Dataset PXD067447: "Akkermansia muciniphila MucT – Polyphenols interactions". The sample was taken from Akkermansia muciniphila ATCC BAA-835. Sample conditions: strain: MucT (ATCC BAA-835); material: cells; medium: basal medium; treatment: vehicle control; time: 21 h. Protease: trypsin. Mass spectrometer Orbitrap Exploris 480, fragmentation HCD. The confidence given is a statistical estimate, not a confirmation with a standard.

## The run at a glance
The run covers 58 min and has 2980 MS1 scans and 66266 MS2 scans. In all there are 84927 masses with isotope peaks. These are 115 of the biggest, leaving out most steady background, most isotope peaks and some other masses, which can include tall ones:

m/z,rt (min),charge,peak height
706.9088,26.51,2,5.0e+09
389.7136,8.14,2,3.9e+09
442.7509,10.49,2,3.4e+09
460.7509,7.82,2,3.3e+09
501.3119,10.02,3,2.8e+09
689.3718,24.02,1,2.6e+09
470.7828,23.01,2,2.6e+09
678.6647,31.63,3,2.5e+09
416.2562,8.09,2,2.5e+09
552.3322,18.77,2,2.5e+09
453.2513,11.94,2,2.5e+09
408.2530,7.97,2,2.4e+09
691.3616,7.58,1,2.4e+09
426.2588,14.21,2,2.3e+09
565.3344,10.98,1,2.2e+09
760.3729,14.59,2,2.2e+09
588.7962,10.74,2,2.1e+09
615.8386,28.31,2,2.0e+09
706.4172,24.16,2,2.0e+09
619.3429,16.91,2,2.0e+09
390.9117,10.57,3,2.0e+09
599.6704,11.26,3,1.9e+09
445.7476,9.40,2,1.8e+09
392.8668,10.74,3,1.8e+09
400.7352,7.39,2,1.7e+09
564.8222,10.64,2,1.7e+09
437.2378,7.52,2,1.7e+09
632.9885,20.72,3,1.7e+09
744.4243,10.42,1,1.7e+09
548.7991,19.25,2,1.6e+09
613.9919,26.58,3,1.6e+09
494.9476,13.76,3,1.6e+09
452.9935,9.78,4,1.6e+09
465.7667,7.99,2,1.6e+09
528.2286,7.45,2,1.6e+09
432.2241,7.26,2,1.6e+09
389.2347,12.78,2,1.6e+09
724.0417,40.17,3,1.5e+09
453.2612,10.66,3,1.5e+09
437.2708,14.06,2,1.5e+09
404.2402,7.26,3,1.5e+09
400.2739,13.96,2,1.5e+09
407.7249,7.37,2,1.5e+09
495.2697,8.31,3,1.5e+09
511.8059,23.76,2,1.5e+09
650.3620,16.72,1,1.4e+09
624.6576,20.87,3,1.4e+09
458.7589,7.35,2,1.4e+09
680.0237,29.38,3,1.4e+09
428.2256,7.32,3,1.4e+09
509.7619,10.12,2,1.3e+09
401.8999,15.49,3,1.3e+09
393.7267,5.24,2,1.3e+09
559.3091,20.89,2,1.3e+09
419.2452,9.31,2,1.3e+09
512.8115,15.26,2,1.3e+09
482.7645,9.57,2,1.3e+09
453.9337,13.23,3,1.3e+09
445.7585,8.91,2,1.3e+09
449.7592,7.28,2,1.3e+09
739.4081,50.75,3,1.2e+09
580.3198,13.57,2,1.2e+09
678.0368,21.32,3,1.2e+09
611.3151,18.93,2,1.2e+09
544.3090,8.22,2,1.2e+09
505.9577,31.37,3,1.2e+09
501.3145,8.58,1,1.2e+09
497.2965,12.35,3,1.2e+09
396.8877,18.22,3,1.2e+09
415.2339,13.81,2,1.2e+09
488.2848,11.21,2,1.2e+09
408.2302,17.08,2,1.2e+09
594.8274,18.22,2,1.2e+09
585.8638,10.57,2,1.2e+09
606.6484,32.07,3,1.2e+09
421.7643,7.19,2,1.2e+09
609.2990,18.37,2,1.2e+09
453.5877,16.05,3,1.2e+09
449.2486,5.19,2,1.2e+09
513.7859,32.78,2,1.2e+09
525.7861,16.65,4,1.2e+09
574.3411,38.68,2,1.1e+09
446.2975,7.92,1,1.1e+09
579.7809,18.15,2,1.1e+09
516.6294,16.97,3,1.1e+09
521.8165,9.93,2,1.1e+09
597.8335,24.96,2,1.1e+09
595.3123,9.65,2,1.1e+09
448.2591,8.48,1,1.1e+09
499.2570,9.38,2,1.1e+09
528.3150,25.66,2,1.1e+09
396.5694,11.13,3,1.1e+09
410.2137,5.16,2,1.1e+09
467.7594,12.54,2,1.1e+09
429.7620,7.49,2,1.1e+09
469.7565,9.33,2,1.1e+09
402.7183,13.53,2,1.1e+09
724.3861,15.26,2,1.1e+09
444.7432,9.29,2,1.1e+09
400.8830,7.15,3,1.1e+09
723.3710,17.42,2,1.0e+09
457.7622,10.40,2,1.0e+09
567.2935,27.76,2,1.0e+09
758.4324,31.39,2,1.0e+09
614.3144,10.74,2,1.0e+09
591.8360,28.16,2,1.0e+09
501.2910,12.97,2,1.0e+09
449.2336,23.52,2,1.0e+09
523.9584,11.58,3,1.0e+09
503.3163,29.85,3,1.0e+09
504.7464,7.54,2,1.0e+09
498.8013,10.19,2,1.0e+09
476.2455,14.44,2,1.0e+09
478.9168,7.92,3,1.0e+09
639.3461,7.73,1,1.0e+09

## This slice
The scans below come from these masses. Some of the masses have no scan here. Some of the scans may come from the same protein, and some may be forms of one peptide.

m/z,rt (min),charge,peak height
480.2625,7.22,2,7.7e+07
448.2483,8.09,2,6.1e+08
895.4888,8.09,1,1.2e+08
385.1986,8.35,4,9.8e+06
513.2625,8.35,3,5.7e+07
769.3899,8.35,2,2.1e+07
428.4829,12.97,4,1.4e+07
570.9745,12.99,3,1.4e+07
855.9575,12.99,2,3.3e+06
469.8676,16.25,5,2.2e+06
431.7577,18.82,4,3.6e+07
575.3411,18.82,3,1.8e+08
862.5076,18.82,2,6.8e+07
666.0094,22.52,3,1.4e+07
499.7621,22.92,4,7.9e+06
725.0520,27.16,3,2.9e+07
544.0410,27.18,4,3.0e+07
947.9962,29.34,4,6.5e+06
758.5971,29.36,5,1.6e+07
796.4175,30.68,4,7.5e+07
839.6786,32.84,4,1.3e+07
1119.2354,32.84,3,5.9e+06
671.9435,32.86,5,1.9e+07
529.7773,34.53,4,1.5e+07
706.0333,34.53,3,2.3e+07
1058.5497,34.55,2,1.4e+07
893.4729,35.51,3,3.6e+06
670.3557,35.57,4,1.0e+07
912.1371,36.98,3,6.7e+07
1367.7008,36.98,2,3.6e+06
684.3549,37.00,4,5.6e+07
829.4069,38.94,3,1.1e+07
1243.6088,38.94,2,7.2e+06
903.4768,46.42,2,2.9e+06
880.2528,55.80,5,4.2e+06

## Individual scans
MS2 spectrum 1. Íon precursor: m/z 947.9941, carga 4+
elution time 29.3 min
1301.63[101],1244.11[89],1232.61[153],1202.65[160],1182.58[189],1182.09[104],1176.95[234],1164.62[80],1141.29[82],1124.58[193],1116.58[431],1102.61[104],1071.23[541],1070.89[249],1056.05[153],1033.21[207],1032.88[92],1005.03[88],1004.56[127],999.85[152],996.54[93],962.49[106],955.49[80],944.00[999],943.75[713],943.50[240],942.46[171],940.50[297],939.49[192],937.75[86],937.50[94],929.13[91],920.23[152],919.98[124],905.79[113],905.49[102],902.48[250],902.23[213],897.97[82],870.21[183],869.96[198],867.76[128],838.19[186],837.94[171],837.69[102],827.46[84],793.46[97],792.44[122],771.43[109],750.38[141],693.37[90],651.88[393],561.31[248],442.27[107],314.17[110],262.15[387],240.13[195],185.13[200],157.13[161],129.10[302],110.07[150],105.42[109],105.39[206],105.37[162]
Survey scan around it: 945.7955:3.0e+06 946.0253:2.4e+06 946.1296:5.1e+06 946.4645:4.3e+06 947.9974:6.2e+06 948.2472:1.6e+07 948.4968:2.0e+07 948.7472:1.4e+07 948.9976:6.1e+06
Peptide call: LAEKHNVLVALHTDHCQPEHVDTFLRPLIAESR
Conf.: confident
Source protein: Fructose-bisphosphate aldolase (Amuc_0721, B2UQ23)
Fragment annotation:
ion	m/z
imm H	110.07
a2	157.13
b2	185.13
y2	262.15
b3	314.17
b4	442.27
b5-H2O	561.31
y11++	651.88
b6	693.37
b14++	771.43
b7	792.44
y14++	827.46
y22+++	867.76
y24+++	929.13
y16++	940.50
precursor-H2O++++	943.50
precursor-NH3++++	943.75
precursor-NH3++++ isotope	944.00
b17++	955.49
y26+++	999.85
y27+++	1032.88
y27+++ isotope	1033.21
y18++	1056.05
y28+++	1070.89
y28+++ isotope	1071.23
y29+++	1116.58
y19++	1124.58
y20++	1182.09
y20++ isotope	1182.58
y21++	1232.61
b22++	1244.11

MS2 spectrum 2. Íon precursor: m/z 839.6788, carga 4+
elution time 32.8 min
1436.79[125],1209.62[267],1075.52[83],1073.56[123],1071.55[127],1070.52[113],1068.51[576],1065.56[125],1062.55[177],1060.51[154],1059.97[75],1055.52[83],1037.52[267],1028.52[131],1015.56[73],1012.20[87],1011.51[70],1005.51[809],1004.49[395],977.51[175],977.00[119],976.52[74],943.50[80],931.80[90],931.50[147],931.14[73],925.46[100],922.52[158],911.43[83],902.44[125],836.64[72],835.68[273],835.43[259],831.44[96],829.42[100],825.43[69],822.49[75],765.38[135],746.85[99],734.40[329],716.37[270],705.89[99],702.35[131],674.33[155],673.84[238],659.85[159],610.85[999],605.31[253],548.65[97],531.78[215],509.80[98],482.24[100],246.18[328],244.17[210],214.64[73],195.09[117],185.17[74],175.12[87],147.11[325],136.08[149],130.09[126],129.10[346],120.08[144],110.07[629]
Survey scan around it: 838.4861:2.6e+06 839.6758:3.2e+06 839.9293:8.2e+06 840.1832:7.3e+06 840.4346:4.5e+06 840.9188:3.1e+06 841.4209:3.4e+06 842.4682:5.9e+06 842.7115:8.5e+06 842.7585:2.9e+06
Peptide call: HGEAARMPLVFHGGSGSELSDIREAVSYGVVK
Conf.: fairly confident
Source protein: Fructose-bisphosphate aldolase (Amuc_0721, B2UQ23)
Fragment annotation:
ion	m/z
imm H	110.07
imm F	120.08
y1-H2O	129.10
y1-NH3	130.09
imm Y	136.08
y1	147.11
b2	195.09
y2	246.18
b9++	482.24
b10++	531.78
b11++	605.31
y11++	610.85
y12-NH3++	659.85
b12++	673.84
b20+++	674.33
b13++	702.35
y21+++	716.37
y7-NH3	734.40
y22+++	765.38
precursor-NH3++++	835.43
precursor-NH3++++ isotope	835.68
y19++	977.00
y19++ isotope	977.51
b29+++	1004.49
y20++	1005.51
b30+++	1037.52
b10	1062.55
b21++	1068.51
b31+++	1070.52
y31+++	1073.56
b11	1209.62

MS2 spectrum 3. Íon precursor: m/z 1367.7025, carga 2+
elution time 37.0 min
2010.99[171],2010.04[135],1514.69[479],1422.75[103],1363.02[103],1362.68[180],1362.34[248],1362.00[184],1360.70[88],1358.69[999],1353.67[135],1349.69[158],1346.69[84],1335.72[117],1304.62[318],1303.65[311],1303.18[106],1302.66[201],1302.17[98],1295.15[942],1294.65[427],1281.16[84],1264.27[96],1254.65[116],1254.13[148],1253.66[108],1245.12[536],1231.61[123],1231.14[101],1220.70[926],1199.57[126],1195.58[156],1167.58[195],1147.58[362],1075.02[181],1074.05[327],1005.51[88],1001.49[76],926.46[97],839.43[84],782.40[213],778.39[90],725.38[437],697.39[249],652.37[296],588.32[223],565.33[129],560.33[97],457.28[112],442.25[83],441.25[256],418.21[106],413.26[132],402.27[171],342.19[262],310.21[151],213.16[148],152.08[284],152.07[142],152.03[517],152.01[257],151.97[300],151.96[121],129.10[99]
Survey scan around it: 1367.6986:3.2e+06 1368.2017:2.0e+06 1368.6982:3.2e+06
Compared with scan 2, the neutral mass is about 621.30 Da lighter. Shared peaks include that scan's y20++. Moved by the same mass: scan 2's b10 to 441.25 (b4 here), b11 to 588.32 (b5 here).
Peptide call: MPLVFHGGSGSELSDIREAVSYGVVK
Conf.: confident
Source protein: Fructose-bisphosphate aldolase (Amuc_0721, B2UQ23)
Fragment annotation:
ion	m/z
y1-H2O	129.10
internal LV	213.16
internal PLV	310.21
b3	342.19
y4	402.27
a4	413.26
b4	441.25
internal PLVF	457.28
a5	560.33
y5	565.33
b5	588.32
y6	652.37
a6	697.39
b6	725.38
b7	782.40
b8	839.43
b9	926.46
y20++	1005.51
y21++	1074.05
y22++	1147.58
b23++	1195.58
b12	1199.57
y11	1220.70
b24++	1245.12
y24++	1253.66
b25++	1294.65
b25++ isotope	1295.15
y25++	1302.17
y25++ isotope	1302.66
y12	1335.72
precursor-H2O++	1358.69
y13	1422.75
b15	1514.69
y20	2010.04

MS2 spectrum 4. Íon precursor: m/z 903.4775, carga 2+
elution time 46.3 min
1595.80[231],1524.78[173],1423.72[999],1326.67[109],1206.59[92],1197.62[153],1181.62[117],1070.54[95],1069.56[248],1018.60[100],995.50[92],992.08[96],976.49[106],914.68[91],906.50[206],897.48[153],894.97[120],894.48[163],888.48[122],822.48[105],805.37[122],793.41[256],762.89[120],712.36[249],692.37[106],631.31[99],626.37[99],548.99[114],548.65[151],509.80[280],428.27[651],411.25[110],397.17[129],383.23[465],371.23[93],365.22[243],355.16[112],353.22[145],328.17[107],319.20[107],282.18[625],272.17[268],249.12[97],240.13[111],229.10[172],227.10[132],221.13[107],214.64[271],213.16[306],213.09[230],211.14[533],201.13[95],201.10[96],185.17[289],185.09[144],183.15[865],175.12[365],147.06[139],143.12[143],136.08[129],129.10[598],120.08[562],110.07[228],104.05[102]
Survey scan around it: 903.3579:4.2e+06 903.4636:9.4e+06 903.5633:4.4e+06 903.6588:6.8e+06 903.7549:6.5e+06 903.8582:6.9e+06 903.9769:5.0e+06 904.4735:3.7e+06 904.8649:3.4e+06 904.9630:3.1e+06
Peptide call: PIATPEQYITMLETAK
Conf.: confident
Source protein: Fructose-bisphosphate aldolase (Amuc_0721, B2UQ23)
Fragment annotation:
ion	m/z
imm M	104.05
y1-H2O	129.10
imm Y	136.08
a2	183.15
y2-NH3	201.13
b2	211.14
internal PE	227.10
b3	282.18
y3	319.20
internal PEQ	355.16
b4-H2O	365.22
b4	383.23
internal PEQYI	631.31
y6	692.37
y12++	712.36
y13++	762.89
y7	793.41
y8-H2O	888.48
y8	906.50
y9	1069.56
y10	1197.62
y11	1326.67
y12	1423.72
y13	1524.78
y14	1595.80

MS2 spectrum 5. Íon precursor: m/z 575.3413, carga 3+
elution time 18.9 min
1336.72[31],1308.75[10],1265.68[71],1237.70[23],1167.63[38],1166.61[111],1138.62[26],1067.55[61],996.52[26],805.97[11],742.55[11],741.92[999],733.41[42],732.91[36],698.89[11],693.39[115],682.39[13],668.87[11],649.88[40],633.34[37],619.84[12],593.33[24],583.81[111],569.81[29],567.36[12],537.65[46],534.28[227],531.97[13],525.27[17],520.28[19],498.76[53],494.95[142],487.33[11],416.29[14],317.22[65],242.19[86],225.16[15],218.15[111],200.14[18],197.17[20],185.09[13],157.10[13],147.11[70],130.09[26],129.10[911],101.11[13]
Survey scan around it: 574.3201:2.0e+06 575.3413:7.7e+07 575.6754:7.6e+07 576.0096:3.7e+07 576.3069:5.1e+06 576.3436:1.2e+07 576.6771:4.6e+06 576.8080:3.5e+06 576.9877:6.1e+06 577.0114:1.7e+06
Peptide call: LKPSILRDGQEAVVAK
Conf.: confident
Source protein: Fructose-bisphosphate aldolase (Amuc_0721, B2UQ23)
Fragment annotation:
ion	m/z
imm K	101.11
y1-H2O	129.10
y1-NH3	130.09
y1	147.11
internal PS-CO	157.10
internal PS	185.09
y2-H2O	200.14
y2	218.15
b2-NH3	225.16
b2	242.19
y3	317.22
y4	416.29
y5	487.33
y14+++	494.95
y15+++	537.65
internal PSILR	567.36
y11++	593.33
y12++	649.88
internal PSILRD	682.39
y13++	693.39
y14-H2O++	732.91
y14-NH3++	733.41
y14++	741.92
y15++	805.97
y11-H2O	1167.63
b11	1237.70
b12	1308.75

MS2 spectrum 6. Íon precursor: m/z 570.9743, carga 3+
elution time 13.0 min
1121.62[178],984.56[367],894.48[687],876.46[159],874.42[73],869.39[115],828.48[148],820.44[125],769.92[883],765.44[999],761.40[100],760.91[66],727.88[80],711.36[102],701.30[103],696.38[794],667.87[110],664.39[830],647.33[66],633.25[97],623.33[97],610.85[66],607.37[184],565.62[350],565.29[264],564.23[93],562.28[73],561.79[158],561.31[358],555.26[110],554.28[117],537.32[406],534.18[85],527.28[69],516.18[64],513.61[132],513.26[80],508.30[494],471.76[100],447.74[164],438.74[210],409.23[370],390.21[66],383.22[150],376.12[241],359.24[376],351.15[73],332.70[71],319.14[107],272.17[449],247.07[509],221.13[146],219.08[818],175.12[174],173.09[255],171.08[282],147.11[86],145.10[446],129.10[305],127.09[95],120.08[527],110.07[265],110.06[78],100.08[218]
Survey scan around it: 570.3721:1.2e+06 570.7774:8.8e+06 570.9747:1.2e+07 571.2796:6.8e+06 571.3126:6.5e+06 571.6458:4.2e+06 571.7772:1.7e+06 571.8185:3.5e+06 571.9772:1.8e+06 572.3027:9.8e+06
Peptide call: ATFGNVHGVYKPGHVK
Conf.: confident
Source protein: Fructose-bisphosphate aldolase (Amuc_0721, B2UQ23)
Fragment annotation:
ion	m/z
imm H	110.07
imm F	120.08
y1-H2O	129.10
a2	145.10
y1	147.11
b2	173.09
internal FGN	319.14
y14+++	513.61
y5	537.32
y10++	561.31
precursor-NH3+++	565.29
y11++	610.85
y12++	667.87
y13++	696.38
y14-NH3++	761.40
y14++	769.92
y15++	820.44
y7	828.48
y9	984.56
y10	1121.62

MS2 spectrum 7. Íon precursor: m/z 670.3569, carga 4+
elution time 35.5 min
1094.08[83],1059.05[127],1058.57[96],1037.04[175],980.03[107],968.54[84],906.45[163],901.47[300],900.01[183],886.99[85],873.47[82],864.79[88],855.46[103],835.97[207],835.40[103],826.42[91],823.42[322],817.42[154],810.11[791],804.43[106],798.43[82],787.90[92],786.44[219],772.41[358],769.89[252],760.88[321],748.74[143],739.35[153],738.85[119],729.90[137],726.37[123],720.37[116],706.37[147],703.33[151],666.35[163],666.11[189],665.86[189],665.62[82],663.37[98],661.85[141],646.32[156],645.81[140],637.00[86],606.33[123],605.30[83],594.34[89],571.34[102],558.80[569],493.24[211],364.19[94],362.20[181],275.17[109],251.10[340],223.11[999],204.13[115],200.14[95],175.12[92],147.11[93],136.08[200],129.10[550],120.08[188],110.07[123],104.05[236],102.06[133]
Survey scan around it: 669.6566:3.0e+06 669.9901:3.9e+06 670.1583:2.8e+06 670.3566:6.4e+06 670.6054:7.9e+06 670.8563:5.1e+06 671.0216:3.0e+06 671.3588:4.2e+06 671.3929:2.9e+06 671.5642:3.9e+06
Peptide call: SYLAKGEKGVAARLQEAADNLMSAGK
Conf.: confident
Source protein: Fructose-bisphosphate aldolase (Amuc_0721, B2UQ23)
Fragment annotation:
ion	m/z
imm E	102.06
imm M	104.05
y1-H2O	129.10
imm Y	136.08
y1	147.11
internal AK	200.14
y2	204.13
a2	223.11
b2	251.10
y3	275.17
y4	362.20
b3	364.19
y5	493.24
y6	606.33
y7	720.37
y22+++	748.74
y23+++	772.41
y15++	787.90
y24+++	810.11
y16++	823.42
y8	835.40
b17++	886.99
y18++	901.47
b19++	980.03
b20++	1037.04

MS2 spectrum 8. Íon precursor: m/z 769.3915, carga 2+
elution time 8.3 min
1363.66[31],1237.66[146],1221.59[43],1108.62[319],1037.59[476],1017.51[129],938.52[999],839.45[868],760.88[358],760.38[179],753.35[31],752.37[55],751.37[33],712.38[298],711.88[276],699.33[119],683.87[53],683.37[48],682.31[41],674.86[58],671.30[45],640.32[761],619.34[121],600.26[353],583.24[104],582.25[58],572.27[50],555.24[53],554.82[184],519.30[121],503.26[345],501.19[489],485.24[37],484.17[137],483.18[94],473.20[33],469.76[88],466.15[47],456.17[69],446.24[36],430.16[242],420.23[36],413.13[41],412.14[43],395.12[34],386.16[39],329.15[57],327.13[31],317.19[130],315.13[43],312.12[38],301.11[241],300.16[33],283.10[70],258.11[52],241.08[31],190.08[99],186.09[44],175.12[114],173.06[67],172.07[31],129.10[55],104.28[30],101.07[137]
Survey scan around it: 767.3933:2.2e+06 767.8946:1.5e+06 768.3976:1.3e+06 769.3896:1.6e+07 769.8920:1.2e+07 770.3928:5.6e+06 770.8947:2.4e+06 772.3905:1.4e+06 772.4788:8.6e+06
Peptide call: DGQEAVVAKHGEAAR
Conf.: confident
Source protein: Fructose-bisphosphate aldolase (Amuc_0721, B2UQ23)
Fragment annotation:
ion	m/z
imm Q	101.07
b2	173.06
y1	175.12
internal GQ	186.09
internal QE	258.11
b3-H2O	283.10
internal EAV	300.16
b3	301.11
internal GQE	315.13
y3	317.19
internal QEA	329.15
internal GQEA	386.16
b4-H2O	412.14
b4-NH3	413.13
y8++	420.23
b4	430.16
y4	446.24
y9++	469.76
a5	473.20
b5-H2O	483.18
b5-NH3	484.17
y5-H2O	485.24
b5	501.19
y5	503.26
y10++	519.30
y11++	554.82
a6	572.27
b6-H2O	582.25
b6-NH3	583.24
b6	600.26
y12++	619.34
y6	640.32
y13-NH3++	674.86
b7-NH3	682.31
y13++	683.37
y13++ isotope	683.87
b7	699.33
y14++	711.88
y14++ isotope	712.38
precursor-H2O++	760.38
precursor-NH3++	760.88
y8	839.45
y9	938.52
b10-H2O	1017.51
y10	1037.59
y11	1108.62
b12	1221.59
y12	1237.66
b14	1363.66

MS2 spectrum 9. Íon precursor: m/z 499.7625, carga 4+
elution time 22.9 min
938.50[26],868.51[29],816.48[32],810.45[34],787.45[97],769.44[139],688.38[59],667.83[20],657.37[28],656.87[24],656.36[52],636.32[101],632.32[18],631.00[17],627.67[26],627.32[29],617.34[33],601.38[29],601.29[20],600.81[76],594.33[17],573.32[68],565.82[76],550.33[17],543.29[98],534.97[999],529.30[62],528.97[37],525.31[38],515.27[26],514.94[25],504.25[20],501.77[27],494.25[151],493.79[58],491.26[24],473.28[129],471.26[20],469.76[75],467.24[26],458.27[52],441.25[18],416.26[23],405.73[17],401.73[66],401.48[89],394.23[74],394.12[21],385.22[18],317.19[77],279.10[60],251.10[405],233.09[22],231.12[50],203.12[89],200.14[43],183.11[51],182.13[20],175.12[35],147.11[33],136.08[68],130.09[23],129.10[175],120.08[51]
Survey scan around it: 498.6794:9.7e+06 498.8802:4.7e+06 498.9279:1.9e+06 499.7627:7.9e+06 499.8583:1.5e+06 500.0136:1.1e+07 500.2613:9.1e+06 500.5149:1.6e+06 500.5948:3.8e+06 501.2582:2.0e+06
Peptide call: DYDPRSYLAKGEKGVAAR
Conf.: confident
Source protein: Fructose-bisphosphate aldolase (Amuc_0721, B2UQ23)
Fragment annotation:
ion	m/z
imm Y	136.08
y1	175.12
internal AK	200.14
a2	251.10
b2	279.10
y3	317.19
y8-H2O++	385.22
b3	394.12
y8++	394.23
y15++++	401.48
y15++++ isotope	401.73
y4	416.26
y9++	458.27
y5	473.28
y10++	493.79
internal PRSY	504.25
y15+++	534.97
y11++	550.33
y16+++	573.32
y6	601.38
internal PRSYL	617.34
y17+++	627.67
internal PRSYLA	688.38
y8-H2O	769.44
y8	787.45

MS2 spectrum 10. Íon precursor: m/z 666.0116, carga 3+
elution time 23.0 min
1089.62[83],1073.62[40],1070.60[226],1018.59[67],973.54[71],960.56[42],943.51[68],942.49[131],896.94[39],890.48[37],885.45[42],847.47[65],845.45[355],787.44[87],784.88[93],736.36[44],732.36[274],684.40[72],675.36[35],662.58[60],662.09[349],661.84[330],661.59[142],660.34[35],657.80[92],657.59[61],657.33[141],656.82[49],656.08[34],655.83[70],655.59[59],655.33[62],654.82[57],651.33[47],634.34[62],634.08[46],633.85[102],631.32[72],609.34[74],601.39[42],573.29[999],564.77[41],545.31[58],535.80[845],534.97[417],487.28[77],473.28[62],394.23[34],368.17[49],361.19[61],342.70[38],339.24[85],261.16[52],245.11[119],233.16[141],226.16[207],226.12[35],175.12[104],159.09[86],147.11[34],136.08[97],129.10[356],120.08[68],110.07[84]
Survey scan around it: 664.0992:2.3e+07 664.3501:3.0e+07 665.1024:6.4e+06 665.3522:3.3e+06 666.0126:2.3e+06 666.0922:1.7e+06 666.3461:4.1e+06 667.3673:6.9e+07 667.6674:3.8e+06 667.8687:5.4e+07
Same neutral mass as scan 9, in a different charge state and at about the same time. Shared peaks include that scan's y1, y5, y6, y8, y8++ and y15+++.
Peptide call: DYDPRSYLAKGEKGVAAR
Conf.: tentative
Source protein: Fructose-bisphosphate aldolase (Amuc_0721, B2UQ23), if the peptide is right
Fragment annotation:
ion	m/z
imm Y	136.08
y1	175.12
y8++	394.23
y5	473.28
y15+++	534.97
y6	601.39
precursor-NH3+++	660.34
y8	787.44
Likely interfering peptide: LFPKITVNNER [z=2] - b2 261.16, y5 631.32, y6 732.36, y7 845.45, y8 973.54, y9 1070.60

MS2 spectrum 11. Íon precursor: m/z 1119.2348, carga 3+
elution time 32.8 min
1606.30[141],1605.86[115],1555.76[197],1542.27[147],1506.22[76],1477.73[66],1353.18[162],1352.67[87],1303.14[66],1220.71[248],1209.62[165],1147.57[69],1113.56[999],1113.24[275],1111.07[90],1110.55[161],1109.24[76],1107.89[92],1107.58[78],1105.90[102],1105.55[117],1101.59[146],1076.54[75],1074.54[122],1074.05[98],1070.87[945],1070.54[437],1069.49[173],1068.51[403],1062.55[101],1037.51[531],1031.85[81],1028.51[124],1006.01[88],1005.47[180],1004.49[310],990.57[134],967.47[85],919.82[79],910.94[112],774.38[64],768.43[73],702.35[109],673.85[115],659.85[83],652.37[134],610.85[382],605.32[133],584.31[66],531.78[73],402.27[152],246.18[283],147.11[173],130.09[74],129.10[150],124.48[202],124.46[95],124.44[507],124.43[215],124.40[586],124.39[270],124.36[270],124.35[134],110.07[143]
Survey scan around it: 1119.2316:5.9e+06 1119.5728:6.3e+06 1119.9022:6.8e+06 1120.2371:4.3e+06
Same neutral mass as scan 2, in a different charge state and at about the same time. Recurring here: scan 2's b11, b11++, b12++, b13++, b21++, y1, y2 and y11++.
Peptide call: HGEAARMPLVFHGGSGSELSDIREAVSYGVVK
Conf.: fairly confident
Source protein: Fructose-bisphosphate aldolase (Amuc_0721, B2UQ23)
Fragment annotation:
ion	m/z
imm H	110.07
y1-H2O	129.10
y1-NH3	130.09
y1	147.11
y2	246.18
y4	402.27
b10++	531.78
b11++	605.32
y11++	610.85
y6	652.37
y12-NH3++	659.85
b12++	673.85
b13++	702.35
y14++	768.43
b15++	774.38
b18++	910.94
b19++	967.47
b10	1062.55
b21++	1068.51
y21++	1074.05
precursor-H2O+++	1113.24
precursor-NH3+++	1113.56
y22++	1147.57
b11	1209.62
y11	1220.71
b25++	1303.14
b26++	1352.67
b26++ isotope	1353.18
b28++	1477.73
b29++	1506.22
b30++	1555.76

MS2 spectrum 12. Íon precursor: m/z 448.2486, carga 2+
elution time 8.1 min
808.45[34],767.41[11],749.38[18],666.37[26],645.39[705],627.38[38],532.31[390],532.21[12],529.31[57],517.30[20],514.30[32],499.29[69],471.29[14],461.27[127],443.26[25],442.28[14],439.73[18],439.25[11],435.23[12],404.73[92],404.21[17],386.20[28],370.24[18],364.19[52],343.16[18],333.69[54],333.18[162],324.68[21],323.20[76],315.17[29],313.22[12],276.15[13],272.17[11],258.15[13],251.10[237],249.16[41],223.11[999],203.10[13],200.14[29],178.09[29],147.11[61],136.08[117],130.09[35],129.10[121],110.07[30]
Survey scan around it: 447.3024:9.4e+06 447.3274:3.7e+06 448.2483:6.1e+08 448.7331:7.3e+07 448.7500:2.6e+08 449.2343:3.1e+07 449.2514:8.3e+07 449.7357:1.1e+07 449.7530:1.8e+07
Compared with scan 7, this peptide measures about 1782.92 Da lighter. Shared peaks include that scan's b2, b3 and y1.
Peptide call: SYLAKGEK
Conf.: confident
Source protein: Fructose-bisphosphate aldolase (Amuc_0721, B2UQ23)
Fragment annotation:
ion	m/z
y1-H2O	129.10
y1-NH3	130.09
imm Y	136.08
y1	147.11
internal AK	200.14
a2	223.11
b2	251.10
y2-H2O	258.15
y2	276.15
internal LAK	313.22
y3-H2O	315.17
y6++	323.20
y3	333.18
b3	364.19
internal LAKG	370.24
internal AKGE	386.20
y7++	404.73
precursor-H2O++	439.25
precursor-NH3++	439.73
y4-H2O	443.26
y4	461.27
y5-H2O	514.30
y5	532.31
y6-H2O	627.38
y6	645.39
b7	749.38
y7	808.45

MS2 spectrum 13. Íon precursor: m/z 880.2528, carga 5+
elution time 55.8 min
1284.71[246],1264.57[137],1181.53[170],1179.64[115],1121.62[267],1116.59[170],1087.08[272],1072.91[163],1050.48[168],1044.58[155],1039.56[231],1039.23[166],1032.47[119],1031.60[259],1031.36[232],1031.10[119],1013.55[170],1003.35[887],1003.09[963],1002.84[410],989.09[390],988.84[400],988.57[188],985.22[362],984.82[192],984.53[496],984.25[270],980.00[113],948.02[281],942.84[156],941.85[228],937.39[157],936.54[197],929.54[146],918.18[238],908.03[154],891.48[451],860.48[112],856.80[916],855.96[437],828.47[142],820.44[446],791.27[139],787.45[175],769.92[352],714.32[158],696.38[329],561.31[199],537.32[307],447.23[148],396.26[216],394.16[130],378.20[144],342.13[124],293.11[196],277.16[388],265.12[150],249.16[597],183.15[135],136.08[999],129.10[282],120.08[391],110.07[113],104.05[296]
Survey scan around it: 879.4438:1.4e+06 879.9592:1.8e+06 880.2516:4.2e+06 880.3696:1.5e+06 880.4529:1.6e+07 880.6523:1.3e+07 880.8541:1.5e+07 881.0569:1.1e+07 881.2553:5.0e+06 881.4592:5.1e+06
Relative to scan 6, the neutral mass is about 2686.33 Da heavier. Shared peaks include scan 6's y5, y7, y10, y10++, y13++, y14++ and y15++.
Peptide call: LYTSPEDMLMTYEALAPLGKFMLAATFGNVHGVYKPGHVK
Conf.: confident
Source protein: Fructose-bisphosphate aldolase (Amuc_0721, B2UQ23)
Fragment annotation:
ion	m/z
imm M	104.05
imm H	110.07
imm F	120.08
y1-H2O	129.10
imm Y	136.08
a2	249.16
internal YT	265.12
b2	277.16
internal YE	293.11
internal PED	342.13
b3	378.20
internal TYE	394.16
internal PLGK	396.26
b4-H2O	447.23
y5	537.32
y10++	561.31
y13++	696.38
y14++	769.92
y15++	820.44
y7	828.47
y16++	855.96
y24+++	856.80
y17++	891.48
y26+++	918.18
b8	937.39
y27+++	941.85
y18++	948.02
y19++	1013.55
b9-H2O	1032.47
y29+++	1039.23
b9	1050.48
y30+++	1072.91
y20++	1087.08
y31+++	1116.59
y10	1121.62
y22++	1179.64
b10	1181.53
b11-H2O	1264.57
y24++	1284.71

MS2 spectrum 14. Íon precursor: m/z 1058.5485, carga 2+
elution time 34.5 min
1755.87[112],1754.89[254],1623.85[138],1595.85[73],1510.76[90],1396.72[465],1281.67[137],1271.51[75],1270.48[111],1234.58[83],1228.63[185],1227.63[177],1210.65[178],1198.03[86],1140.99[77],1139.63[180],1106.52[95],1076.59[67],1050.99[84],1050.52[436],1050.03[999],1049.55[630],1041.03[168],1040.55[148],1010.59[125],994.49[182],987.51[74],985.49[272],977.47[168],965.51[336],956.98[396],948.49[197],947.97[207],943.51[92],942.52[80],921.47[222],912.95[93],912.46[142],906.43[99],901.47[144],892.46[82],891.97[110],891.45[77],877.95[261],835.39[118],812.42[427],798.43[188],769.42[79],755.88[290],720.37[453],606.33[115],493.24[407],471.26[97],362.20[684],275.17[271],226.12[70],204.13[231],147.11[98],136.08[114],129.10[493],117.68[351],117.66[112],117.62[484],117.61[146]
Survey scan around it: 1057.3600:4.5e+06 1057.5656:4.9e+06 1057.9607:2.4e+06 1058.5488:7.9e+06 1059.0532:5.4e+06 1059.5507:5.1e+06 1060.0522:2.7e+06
Against scan 7, this peptide measures about 562.32 Da lighter. Recurring here: scan 7's y2, y3, y4, y5, y6, y7, y8 and y18++. Shifted by that mass, divided by the ion's charge: that scan's b20++ to 755.88 (b15++ here).
Peptide call: GEKGVAARLQEAADNLMSAGK
Conf.: confident
Source protein: Fructose-bisphosphate aldolase (Amuc_0721, B2UQ23)
Fragment annotation:
ion	m/z
y1-H2O	129.10
y1	147.11
y2	204.13
y3	275.17
y4	362.20
b5	471.26
y5	493.24
y6	606.33
y7	720.37
b15++	755.88
b8	769.42
b16++	812.42
y8	835.39
b17++	877.95
y18-H2O++	892.46
y18++	901.47
y9	906.43
b18-H2O++	912.46
b18-NH3++	912.95
b18++	921.47
b19-H2O++	947.97
b19++	956.98
y19++	965.51
y10	977.47
b20++	985.49
b10	1010.59
precursor-H2O++	1049.55
precursor-NH3++	1050.03
y11	1106.52
b11	1139.63
b12	1210.65
y12	1234.58
b13	1281.67
b14	1396.72
b15	1510.76
a16	1595.85
b16	1623.85
b17	1754.89

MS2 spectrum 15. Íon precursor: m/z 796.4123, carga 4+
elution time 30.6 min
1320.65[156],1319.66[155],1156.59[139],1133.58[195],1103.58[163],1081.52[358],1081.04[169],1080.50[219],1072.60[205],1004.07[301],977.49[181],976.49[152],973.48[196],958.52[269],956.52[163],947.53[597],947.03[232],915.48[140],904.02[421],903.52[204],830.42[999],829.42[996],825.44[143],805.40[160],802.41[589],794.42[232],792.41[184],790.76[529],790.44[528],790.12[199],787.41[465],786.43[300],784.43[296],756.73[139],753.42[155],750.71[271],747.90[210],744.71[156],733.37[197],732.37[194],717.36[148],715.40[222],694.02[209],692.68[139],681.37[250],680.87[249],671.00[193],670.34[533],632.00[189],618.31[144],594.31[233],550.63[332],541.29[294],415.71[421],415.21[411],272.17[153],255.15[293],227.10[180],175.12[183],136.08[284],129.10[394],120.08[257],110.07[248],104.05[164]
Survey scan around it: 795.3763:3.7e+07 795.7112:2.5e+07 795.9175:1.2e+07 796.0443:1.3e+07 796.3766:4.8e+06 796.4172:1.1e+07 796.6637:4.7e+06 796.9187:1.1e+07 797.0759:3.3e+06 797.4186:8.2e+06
Peptide call: RRVERGEAPLFNSHMLDASTLPMAENLK
Conf.: fairly confident
Source protein: Fructose-bisphosphate aldolase (Amuc_0721, B2UQ23)
Fragment annotation:
ion	m/z
imm M	104.05
imm H	110.07
imm F	120.08
y1-H2O	129.10
b14+++	550.63
b15+++	594.31
b16+++	632.00
b17+++	670.34
b18+++	694.02
b13-H2O++	747.90
b21+++	794.42
y7	802.41
b14++	825.44
y23+++	829.42
y10	1103.58

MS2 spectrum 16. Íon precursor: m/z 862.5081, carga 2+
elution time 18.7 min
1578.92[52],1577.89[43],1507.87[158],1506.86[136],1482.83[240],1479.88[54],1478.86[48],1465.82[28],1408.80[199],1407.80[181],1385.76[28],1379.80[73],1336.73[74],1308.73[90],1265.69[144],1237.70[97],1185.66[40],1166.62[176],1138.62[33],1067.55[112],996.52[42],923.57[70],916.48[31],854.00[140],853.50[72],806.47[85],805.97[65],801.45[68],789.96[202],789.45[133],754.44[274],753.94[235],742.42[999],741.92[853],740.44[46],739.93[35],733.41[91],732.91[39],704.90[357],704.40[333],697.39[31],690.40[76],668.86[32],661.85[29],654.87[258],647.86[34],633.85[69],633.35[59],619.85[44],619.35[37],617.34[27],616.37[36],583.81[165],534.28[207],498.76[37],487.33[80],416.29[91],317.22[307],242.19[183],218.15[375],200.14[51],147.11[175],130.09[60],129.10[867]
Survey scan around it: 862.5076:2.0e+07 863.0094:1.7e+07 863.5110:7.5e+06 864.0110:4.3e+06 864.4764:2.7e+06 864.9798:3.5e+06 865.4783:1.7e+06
Same neutral mass as scan 5, in a different charge state and at about the same time. The peaks in common include scan 5's b12, y1, y2, y3, y4, y5, y14++ and y15++.
Peptide call: LKPSILRDGQEAVVAK
Conf.: confident
Source protein: Fructose-bisphosphate aldolase (Amuc_0721, B2UQ23)
Fragment annotation:
ion	m/z
y1-H2O	129.10
y1-NH3	130.09
y1	147.11
y2-H2O	200.14
y2	218.15
b2	242.19
y3	317.22
y4	416.29
y5	487.33
y6	616.37
b11++	619.35
b11++ isotope	619.85
b12++	654.87
b13++	704.40
b13++ isotope	704.90
y14-H2O++	732.91
y14-NH3++	733.41
y14++	741.92
y14++ isotope	742.42
b14++	753.94
b14++ isotope	754.44
b15++	789.45
b15++ isotope	789.96
y8	801.45
y15++	805.97
y15++ isotope	806.47
precursor-H2O++	853.50
precursor-NH3++	854.00
y9	916.48
b8	923.57
y11	1185.66
b11	1237.70
b12	1308.73
a13	1379.80
b13	1407.80
b13 isotope	1408.80
a14	1478.86
a14 isotope	1479.88
y14	1482.83
b14	1506.86
b14 isotope	1507.87
b15	1577.89

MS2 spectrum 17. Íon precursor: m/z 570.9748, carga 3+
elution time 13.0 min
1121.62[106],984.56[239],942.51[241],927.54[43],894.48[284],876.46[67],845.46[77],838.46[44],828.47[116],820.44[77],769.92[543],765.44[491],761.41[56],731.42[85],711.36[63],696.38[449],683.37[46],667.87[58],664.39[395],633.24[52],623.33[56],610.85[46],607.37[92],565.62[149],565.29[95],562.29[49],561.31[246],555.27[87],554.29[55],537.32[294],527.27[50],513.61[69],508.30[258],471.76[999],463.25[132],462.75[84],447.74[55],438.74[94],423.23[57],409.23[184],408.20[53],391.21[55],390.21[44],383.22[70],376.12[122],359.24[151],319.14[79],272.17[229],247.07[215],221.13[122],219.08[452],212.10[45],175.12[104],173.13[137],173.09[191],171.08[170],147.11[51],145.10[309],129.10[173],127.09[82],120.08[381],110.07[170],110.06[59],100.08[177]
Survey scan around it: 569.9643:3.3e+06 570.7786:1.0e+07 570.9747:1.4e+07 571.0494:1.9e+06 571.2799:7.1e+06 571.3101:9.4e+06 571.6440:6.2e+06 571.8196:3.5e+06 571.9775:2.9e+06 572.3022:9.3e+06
The same precursor as scan 6 and at about the same time. Recurring here: scan 6's y10, y10++, y11++, y12++, y13++, y14++, y14+++ and y15++.
Peptide call: ATFGNVHGVYKPGHVK
Conf.: confident
Source protein: Fructose-bisphosphate aldolase (Amuc_0721, B2UQ23)
Fragment annotation:
ion	m/z
imm H	110.07
imm F	120.08
y1-H2O	129.10
a2	145.10
y1	147.11
b2	173.09
internal FGN	319.14
internal PGHV	391.21
internal GNVH	408.20
y4-NH3	423.23
y14+++	513.61
y5	537.32
y10++	561.31
y11++	610.85
y12++	667.87
y13++	696.38
y14-NH3++	761.41
y14++	769.92
y15++	820.44
y7	828.47
y8	927.54
y9	984.56
y10	1121.62

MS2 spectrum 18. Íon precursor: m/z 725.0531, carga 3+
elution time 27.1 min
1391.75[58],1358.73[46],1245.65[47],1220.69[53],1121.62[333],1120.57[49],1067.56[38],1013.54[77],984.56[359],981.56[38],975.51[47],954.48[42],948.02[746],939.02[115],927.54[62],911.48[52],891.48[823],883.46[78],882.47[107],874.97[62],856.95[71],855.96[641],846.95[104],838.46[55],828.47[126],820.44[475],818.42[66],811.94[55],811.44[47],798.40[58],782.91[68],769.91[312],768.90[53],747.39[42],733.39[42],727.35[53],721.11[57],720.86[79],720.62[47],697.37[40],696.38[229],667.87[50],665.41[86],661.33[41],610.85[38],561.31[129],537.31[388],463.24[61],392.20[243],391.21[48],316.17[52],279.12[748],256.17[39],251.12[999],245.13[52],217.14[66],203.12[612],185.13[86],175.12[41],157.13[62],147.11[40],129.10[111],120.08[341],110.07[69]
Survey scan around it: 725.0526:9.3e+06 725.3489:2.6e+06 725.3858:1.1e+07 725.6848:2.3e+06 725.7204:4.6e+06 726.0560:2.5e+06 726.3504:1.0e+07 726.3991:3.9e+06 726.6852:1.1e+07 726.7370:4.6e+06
Relative to scan 17, this peptide measures about 462.23 Da heavier. Recurring here: that scan's y9, y10, y10++, y11++, y12++, y13++, y14++ and y15++.
Peptide call: FMLAATFGNVHGVYKPGHVK
Conf.: confident
Source protein: Fructose-bisphosphate aldolase (Amuc_0721, B2UQ23)
Fragment annotation:
ion	m/z
imm H	110.07
imm F	120.08
y1-H2O	129.10
y1	147.11
internal LA-CO	157.13
internal LA	185.13
internal ML-CO	217.14
internal ML	245.13
a2	251.12
internal LAA	256.17
b2	279.12
internal MLA	316.17
internal PGHV	391.21
b3	392.20
b4	463.24
y5	537.31
y10++	561.31
y11++	610.85
y6	665.41
y12++	667.87
y13++	696.38
y14++	769.91
y15++	820.44
y7	828.47
y16-H2O++	846.95
y16++	855.96
y17-H2O++	882.47
y17++	891.48
y8	927.54
y18-H2O++	939.02
y18++	948.02
y9	984.56
y19++	1013.54
y10	1121.62
y11	1220.69
y13	1391.75

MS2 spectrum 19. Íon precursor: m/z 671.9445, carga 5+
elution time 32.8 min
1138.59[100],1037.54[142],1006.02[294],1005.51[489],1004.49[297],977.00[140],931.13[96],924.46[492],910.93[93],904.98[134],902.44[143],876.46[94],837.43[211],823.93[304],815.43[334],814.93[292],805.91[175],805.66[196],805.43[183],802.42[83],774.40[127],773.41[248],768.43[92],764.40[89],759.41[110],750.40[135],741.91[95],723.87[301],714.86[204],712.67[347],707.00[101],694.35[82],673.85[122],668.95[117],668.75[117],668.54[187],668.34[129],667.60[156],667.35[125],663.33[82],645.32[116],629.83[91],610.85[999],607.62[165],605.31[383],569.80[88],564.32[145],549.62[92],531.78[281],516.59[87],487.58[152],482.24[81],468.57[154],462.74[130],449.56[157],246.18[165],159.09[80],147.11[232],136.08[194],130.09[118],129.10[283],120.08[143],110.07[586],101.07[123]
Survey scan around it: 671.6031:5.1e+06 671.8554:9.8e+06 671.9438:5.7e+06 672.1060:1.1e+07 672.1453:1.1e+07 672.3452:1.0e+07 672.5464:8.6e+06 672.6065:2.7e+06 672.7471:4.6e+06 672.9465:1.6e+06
The same neutral mass as scan 2, in a different charge state and at about the same time. Recurring here: scan 2's b11++, b12++, b29+++, y1, y2, y11++, y19++ and y20++.
Peptide call: HGEAARMPLVFHGGSGSELSDIREAVSYGVVK
Conf.: fairly confident
Source protein: Fructose-bisphosphate aldolase (Amuc_0721, B2UQ23)
Fragment annotation:
ion	m/z
imm H	110.07
imm F	120.08
y1-H2O	129.10
y1-NH3	130.09
imm Y	136.08
y1	147.11
y2	246.18
b12+++	449.56
b13+++	468.57
b9++	482.24
b14+++	487.58
b15+++	516.59
b10++	531.78
b11++	605.31
b18+++	607.62
y11++	610.85
b19+++	645.32
precursor-H2O^5	668.34
precursor-NH3^5	668.54
b12++	673.85
b21+++	712.67
y14++	768.43
y16++	876.46
y17++	904.98
b18++	910.93
b27+++	931.13
y19++	977.00
b29+++	1004.49
y20++	1005.51
Likely interfering peptide: GAQKEAAERFGISTVTISSWMKASK [z=4] - y5 564.32, y6 750.40, y7 837.43, y8 924.46, y10 1138.59

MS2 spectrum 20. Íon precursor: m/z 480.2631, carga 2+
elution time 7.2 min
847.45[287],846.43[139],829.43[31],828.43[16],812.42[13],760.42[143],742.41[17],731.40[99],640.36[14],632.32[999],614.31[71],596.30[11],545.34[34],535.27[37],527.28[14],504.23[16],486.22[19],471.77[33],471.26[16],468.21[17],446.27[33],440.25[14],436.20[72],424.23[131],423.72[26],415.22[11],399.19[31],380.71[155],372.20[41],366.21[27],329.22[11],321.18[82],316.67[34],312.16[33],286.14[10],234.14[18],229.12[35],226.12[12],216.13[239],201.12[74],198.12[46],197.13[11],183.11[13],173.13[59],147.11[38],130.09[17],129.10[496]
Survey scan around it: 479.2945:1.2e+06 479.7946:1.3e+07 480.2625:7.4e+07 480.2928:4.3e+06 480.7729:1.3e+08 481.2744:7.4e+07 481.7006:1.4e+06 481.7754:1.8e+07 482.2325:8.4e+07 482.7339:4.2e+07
Peptide call: IDGEVGNKK
Conf.: fairly confident
Source protein: Fructose-bisphosphate aldolase (Amuc_0721, B2UQ23)
Fragment annotation:
ion	m/z
y1-H2O	129.10
y1-NH3	130.09
y1	147.11
a2	201.12
b2	229.12
b3	286.14
y7++	366.21
y8++	423.72
y4	446.27
precursor-H2O++	471.26
y5	545.34
y7	731.40
y8	846.43
Likely interfering peptide: ISKPVDSSK [z=2] - y2 234.14, y3 321.18, b3 329.22, y4 436.20, y5 535.27, y6 632.32, b6 640.36, y7 760.42, y8 847.45

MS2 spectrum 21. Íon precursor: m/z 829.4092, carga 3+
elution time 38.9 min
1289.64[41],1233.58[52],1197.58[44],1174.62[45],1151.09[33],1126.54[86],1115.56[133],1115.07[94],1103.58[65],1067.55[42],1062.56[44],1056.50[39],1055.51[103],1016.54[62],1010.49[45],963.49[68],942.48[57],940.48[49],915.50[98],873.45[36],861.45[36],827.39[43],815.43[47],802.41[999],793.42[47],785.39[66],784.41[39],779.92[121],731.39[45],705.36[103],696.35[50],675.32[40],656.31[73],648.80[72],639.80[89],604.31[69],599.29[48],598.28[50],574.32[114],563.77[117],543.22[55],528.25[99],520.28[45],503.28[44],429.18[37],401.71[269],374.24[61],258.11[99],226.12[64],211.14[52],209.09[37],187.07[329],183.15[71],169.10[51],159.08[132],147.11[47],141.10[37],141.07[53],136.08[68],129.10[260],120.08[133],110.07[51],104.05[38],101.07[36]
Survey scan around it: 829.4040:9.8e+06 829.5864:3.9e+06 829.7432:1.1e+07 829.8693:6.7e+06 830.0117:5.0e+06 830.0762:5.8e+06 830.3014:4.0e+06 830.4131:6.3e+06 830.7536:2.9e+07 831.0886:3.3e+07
Peptide call: GEAPLFNSHMLDASTLPMAENLK
Conf.: confident
Source protein: Fructose-bisphosphate aldolase (Amuc_0721, B2UQ23)
Fragment annotation:
ion	m/z
imm M	104.05
imm H	110.07
imm F	120.08
y1-H2O	129.10
internal AP-CO	141.10
y1	147.11
a2	159.08
internal AP	169.10
internal PL-CO	183.15
b2	187.07
internal PL	211.14
b3	258.11
y3	374.24
y7++	401.71
internal PMAE	429.18
y4	503.28
y5	574.32
b11++	599.29
internal PMAENL	656.31
internal PLFNSH	696.35
y6	705.36
y7-H2O	784.41
y7-NH3	785.39
y7	802.41
y8	915.50
y9	1016.54
y10	1103.58
y11	1174.62
b11	1197.58
y12	1289.64

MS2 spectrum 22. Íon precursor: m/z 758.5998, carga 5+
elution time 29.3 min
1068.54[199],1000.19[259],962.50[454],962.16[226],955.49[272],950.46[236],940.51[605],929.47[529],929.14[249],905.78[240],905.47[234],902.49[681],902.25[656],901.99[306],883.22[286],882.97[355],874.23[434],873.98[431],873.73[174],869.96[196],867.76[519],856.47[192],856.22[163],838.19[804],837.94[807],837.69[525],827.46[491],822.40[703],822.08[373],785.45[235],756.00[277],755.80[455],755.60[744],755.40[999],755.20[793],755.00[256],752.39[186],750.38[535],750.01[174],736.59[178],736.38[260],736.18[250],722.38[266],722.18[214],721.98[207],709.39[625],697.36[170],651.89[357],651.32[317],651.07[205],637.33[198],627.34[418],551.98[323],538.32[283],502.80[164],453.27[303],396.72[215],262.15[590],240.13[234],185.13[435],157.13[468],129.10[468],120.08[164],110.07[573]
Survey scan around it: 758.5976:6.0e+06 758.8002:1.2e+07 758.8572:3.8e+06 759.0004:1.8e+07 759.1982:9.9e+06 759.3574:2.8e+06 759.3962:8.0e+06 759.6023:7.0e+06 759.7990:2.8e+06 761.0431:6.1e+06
Same neutral mass as scan 1, in a different charge state and at about the same time. Shared peaks include that scan's b2, b17++, y2, y11++, y14++, y16++, y22+++ and y24+++.
Peptide call: LAEKHNVLVALHTDHCQPEHVDTFLRPLIAESR
Conf.: fairly confident
Source protein: Fructose-bisphosphate aldolase (Amuc_0721, B2UQ23)
Fragment annotation:
ion	m/z
imm H	110.07
imm F	120.08
a2	157.13
b2	185.13
y2	262.15
b7++	396.72
b8++	453.27
b9++	502.80
b10++	538.32
y14+++	551.98
y16+++	627.34
b17+++	637.33
y11++	651.89
y12++	709.39
precursor-H2O^5	755.00
precursor-NH3^5	755.20
precursor-NH3^5 isotope	755.40
precursor-NH3^5 2nd isotope	755.60
precursor-NH3^5 3rd isotope	755.80
y7	785.45
y21+++	822.08
y14++	827.46
y22+++	867.76
y24+++	929.14
y24+++ isotope	929.47
y16++	940.51
b17++	955.49
y25+++	962.16
y25+++ isotope	962.50
b19++	1068.54

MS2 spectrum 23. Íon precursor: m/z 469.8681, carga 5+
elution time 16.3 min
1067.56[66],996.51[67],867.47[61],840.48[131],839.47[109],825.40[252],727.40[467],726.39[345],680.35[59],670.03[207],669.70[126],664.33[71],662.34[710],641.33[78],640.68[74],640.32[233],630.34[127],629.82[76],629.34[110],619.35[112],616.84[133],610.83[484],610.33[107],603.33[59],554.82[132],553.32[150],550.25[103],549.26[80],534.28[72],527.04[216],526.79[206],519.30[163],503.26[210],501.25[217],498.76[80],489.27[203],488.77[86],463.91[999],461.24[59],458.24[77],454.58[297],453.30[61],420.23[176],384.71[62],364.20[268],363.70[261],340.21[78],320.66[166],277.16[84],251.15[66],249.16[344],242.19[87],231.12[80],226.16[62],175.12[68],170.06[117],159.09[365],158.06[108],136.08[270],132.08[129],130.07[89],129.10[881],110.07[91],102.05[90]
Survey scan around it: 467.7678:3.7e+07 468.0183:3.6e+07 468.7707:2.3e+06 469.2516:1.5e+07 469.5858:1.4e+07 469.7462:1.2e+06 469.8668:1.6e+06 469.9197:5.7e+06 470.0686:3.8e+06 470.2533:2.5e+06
Compared with scan 8, this peptide measures about 807.54 Da heavier. Shared peaks include scan 8's y1, y5, y6, y8++ and y10++.
Peptide call: LKPSILRDGQEAVVAKHGEAAR
Conf.: confident
Source protein: Fructose-bisphosphate aldolase (Amuc_0721, B2UQ23)
Fragment annotation:
ion	m/z
imm E	102.05
imm H	110.07
y1	175.12
b2	242.19
y6++	320.66
y7++	384.71
y8++	420.23
y5	503.26
y10++	519.30
b10++	554.82
b11-NH3++	610.83
b11++	619.35
y6	640.32
y18+++	640.68
y19+++	669.70
y19+++ isotope	670.03
Likely interfering peptide: WDKHLPKYYR [z=3] - y3 501.25, y4 629.34, b5 680.35, y5 726.39

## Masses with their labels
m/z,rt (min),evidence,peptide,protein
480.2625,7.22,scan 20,IDGEVGNKK,Fructose-bisphosphate aldolase (B2UQ23)
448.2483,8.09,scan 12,SYLAKGEK,Fructose-bisphosphate aldolase (B2UQ23)
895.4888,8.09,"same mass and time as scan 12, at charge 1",SYLAKGEK,Fructose-bisphosphate aldolase (B2UQ23)
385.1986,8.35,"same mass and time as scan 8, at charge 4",DGQEAVVAKHGEAAR,Fructose-bisphosphate aldolase (B2UQ23)
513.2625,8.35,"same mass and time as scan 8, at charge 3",DGQEAVVAKHGEAAR,Fructose-bisphosphate aldolase (B2UQ23)
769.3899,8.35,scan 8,DGQEAVVAKHGEAAR,Fructose-bisphosphate aldolase (B2UQ23)
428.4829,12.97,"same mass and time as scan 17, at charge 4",ATFGNVHGVYKPGHVK,Fructose-bisphosphate aldolase (B2UQ23)
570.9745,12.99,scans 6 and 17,ATFGNVHGVYKPGHVK,Fructose-bisphosphate aldolase (B2UQ23)
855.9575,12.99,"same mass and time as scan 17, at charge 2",ATFGNVHGVYKPGHVK,Fructose-bisphosphate aldolase (B2UQ23)
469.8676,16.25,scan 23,LKPSILRDGQEAVVAKHGEAAR,Fructose-bisphosphate aldolase (B2UQ23)
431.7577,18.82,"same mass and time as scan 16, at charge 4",LKPSILRDGQEAVVAK,Fructose-bisphosphate aldolase (B2UQ23)
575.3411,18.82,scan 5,LKPSILRDGQEAVVAK,Fructose-bisphosphate aldolase (B2UQ23)
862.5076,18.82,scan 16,LKPSILRDGQEAVVAK,Fructose-bisphosphate aldolase (B2UQ23)
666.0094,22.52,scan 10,DYDPRSYLAKGEKGVAAR (uncertain),"Fructose-bisphosphate aldolase (B2UQ23), if the peptide is right"
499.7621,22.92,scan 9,DYDPRSYLAKGEKGVAAR,Fructose-bisphosphate aldolase (B2UQ23)
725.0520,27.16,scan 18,FMLAATFGNVHGVYKPGHVK,Fructose-bisphosphate aldolase (B2UQ23)
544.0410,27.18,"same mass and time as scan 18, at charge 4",FMLAATFGNVHGVYKPGHVK,Fructose-bisphosphate aldolase (B2UQ23)
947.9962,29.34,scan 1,LAEKHNVLVALHTDHCQPEHVDTFLRPLIAESR,Fructose-bisphosphate aldolase (B2UQ23)
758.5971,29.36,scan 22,LAEKHNVLVALHTDHCQPEHVDTFLRPLIAESR,Fructose-bisphosphate aldolase (B2UQ23)
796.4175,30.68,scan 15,RRVERGEAPLFNSHMLDASTLPMAENLK,Fructose-bisphosphate aldolase (B2UQ23)
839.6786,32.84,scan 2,HGEAARMPLVFHGGSGSELSDIREAVSYGVVK,Fructose-bisphosphate aldolase (B2UQ23)
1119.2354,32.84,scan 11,HGEAARMPLVFHGGSGSELSDIREAVSYGVVK,Fructose-bisphosphate aldolase (B2UQ23)
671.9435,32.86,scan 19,HGEAARMPLVFHGGSGSELSDIREAVSYGVVK,Fructose-bisphosphate aldolase (B2UQ23)
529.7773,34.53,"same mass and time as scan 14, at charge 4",GEKGVAARLQEAADNLMSAGK,Fructose-bisphosphate aldolase (B2UQ23)
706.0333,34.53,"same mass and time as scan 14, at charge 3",GEKGVAARLQEAADNLMSAGK,Fructose-bisphosphate aldolase (B2UQ23)
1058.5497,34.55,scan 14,GEKGVAARLQEAADNLMSAGK,Fructose-bisphosphate aldolase (B2UQ23)
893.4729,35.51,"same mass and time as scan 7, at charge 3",SYLAKGEKGVAARLQEAADNLMSAGK,Fructose-bisphosphate aldolase (B2UQ23)
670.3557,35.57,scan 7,SYLAKGEKGVAARLQEAADNLMSAGK,Fructose-bisphosphate aldolase (B2UQ23)
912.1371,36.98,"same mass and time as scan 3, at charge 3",MPLVFHGGSGSELSDIREAVSYGVVK,Fructose-bisphosphate aldolase (B2UQ23)
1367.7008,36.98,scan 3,MPLVFHGGSGSELSDIREAVSYGVVK,Fructose-bisphosphate aldolase (B2UQ23)
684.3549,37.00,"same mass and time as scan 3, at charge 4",MPLVFHGGSGSELSDIREAVSYGVVK,Fructose-bisphosphate aldolase (B2UQ23)
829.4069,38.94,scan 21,GEAPLFNSHMLDASTLPMAENLK,Fructose-bisphosphate aldolase (B2UQ23)
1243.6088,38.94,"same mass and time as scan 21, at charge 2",GEAPLFNSHMLDASTLPMAENLK,Fructose-bisphosphate aldolase (B2UQ23)
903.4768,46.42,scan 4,PIATPEQYITMLETAK,Fructose-bisphosphate aldolase (B2UQ23)
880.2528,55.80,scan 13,LYTSPEDMLMTYEALAPLGKFMLAATFGNVHGVYKPGHVK,Fructose-bisphosphate aldolase (B2UQ23)

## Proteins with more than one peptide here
- Scans 1, 2, 3, 4, 5, 6, 7, 8, 9, 11, 12, 13, 14, 15, 16, 17, 18, 19, 20, 21, 22 and 23: 17 peptides of Fructose-bisphosphate aldolase (Amuc_0721, B2UQ23). These scans cover residues 2-17, 82-142, 182-269 and 298-337 of its 343 residues. Scan 10 may belong here too.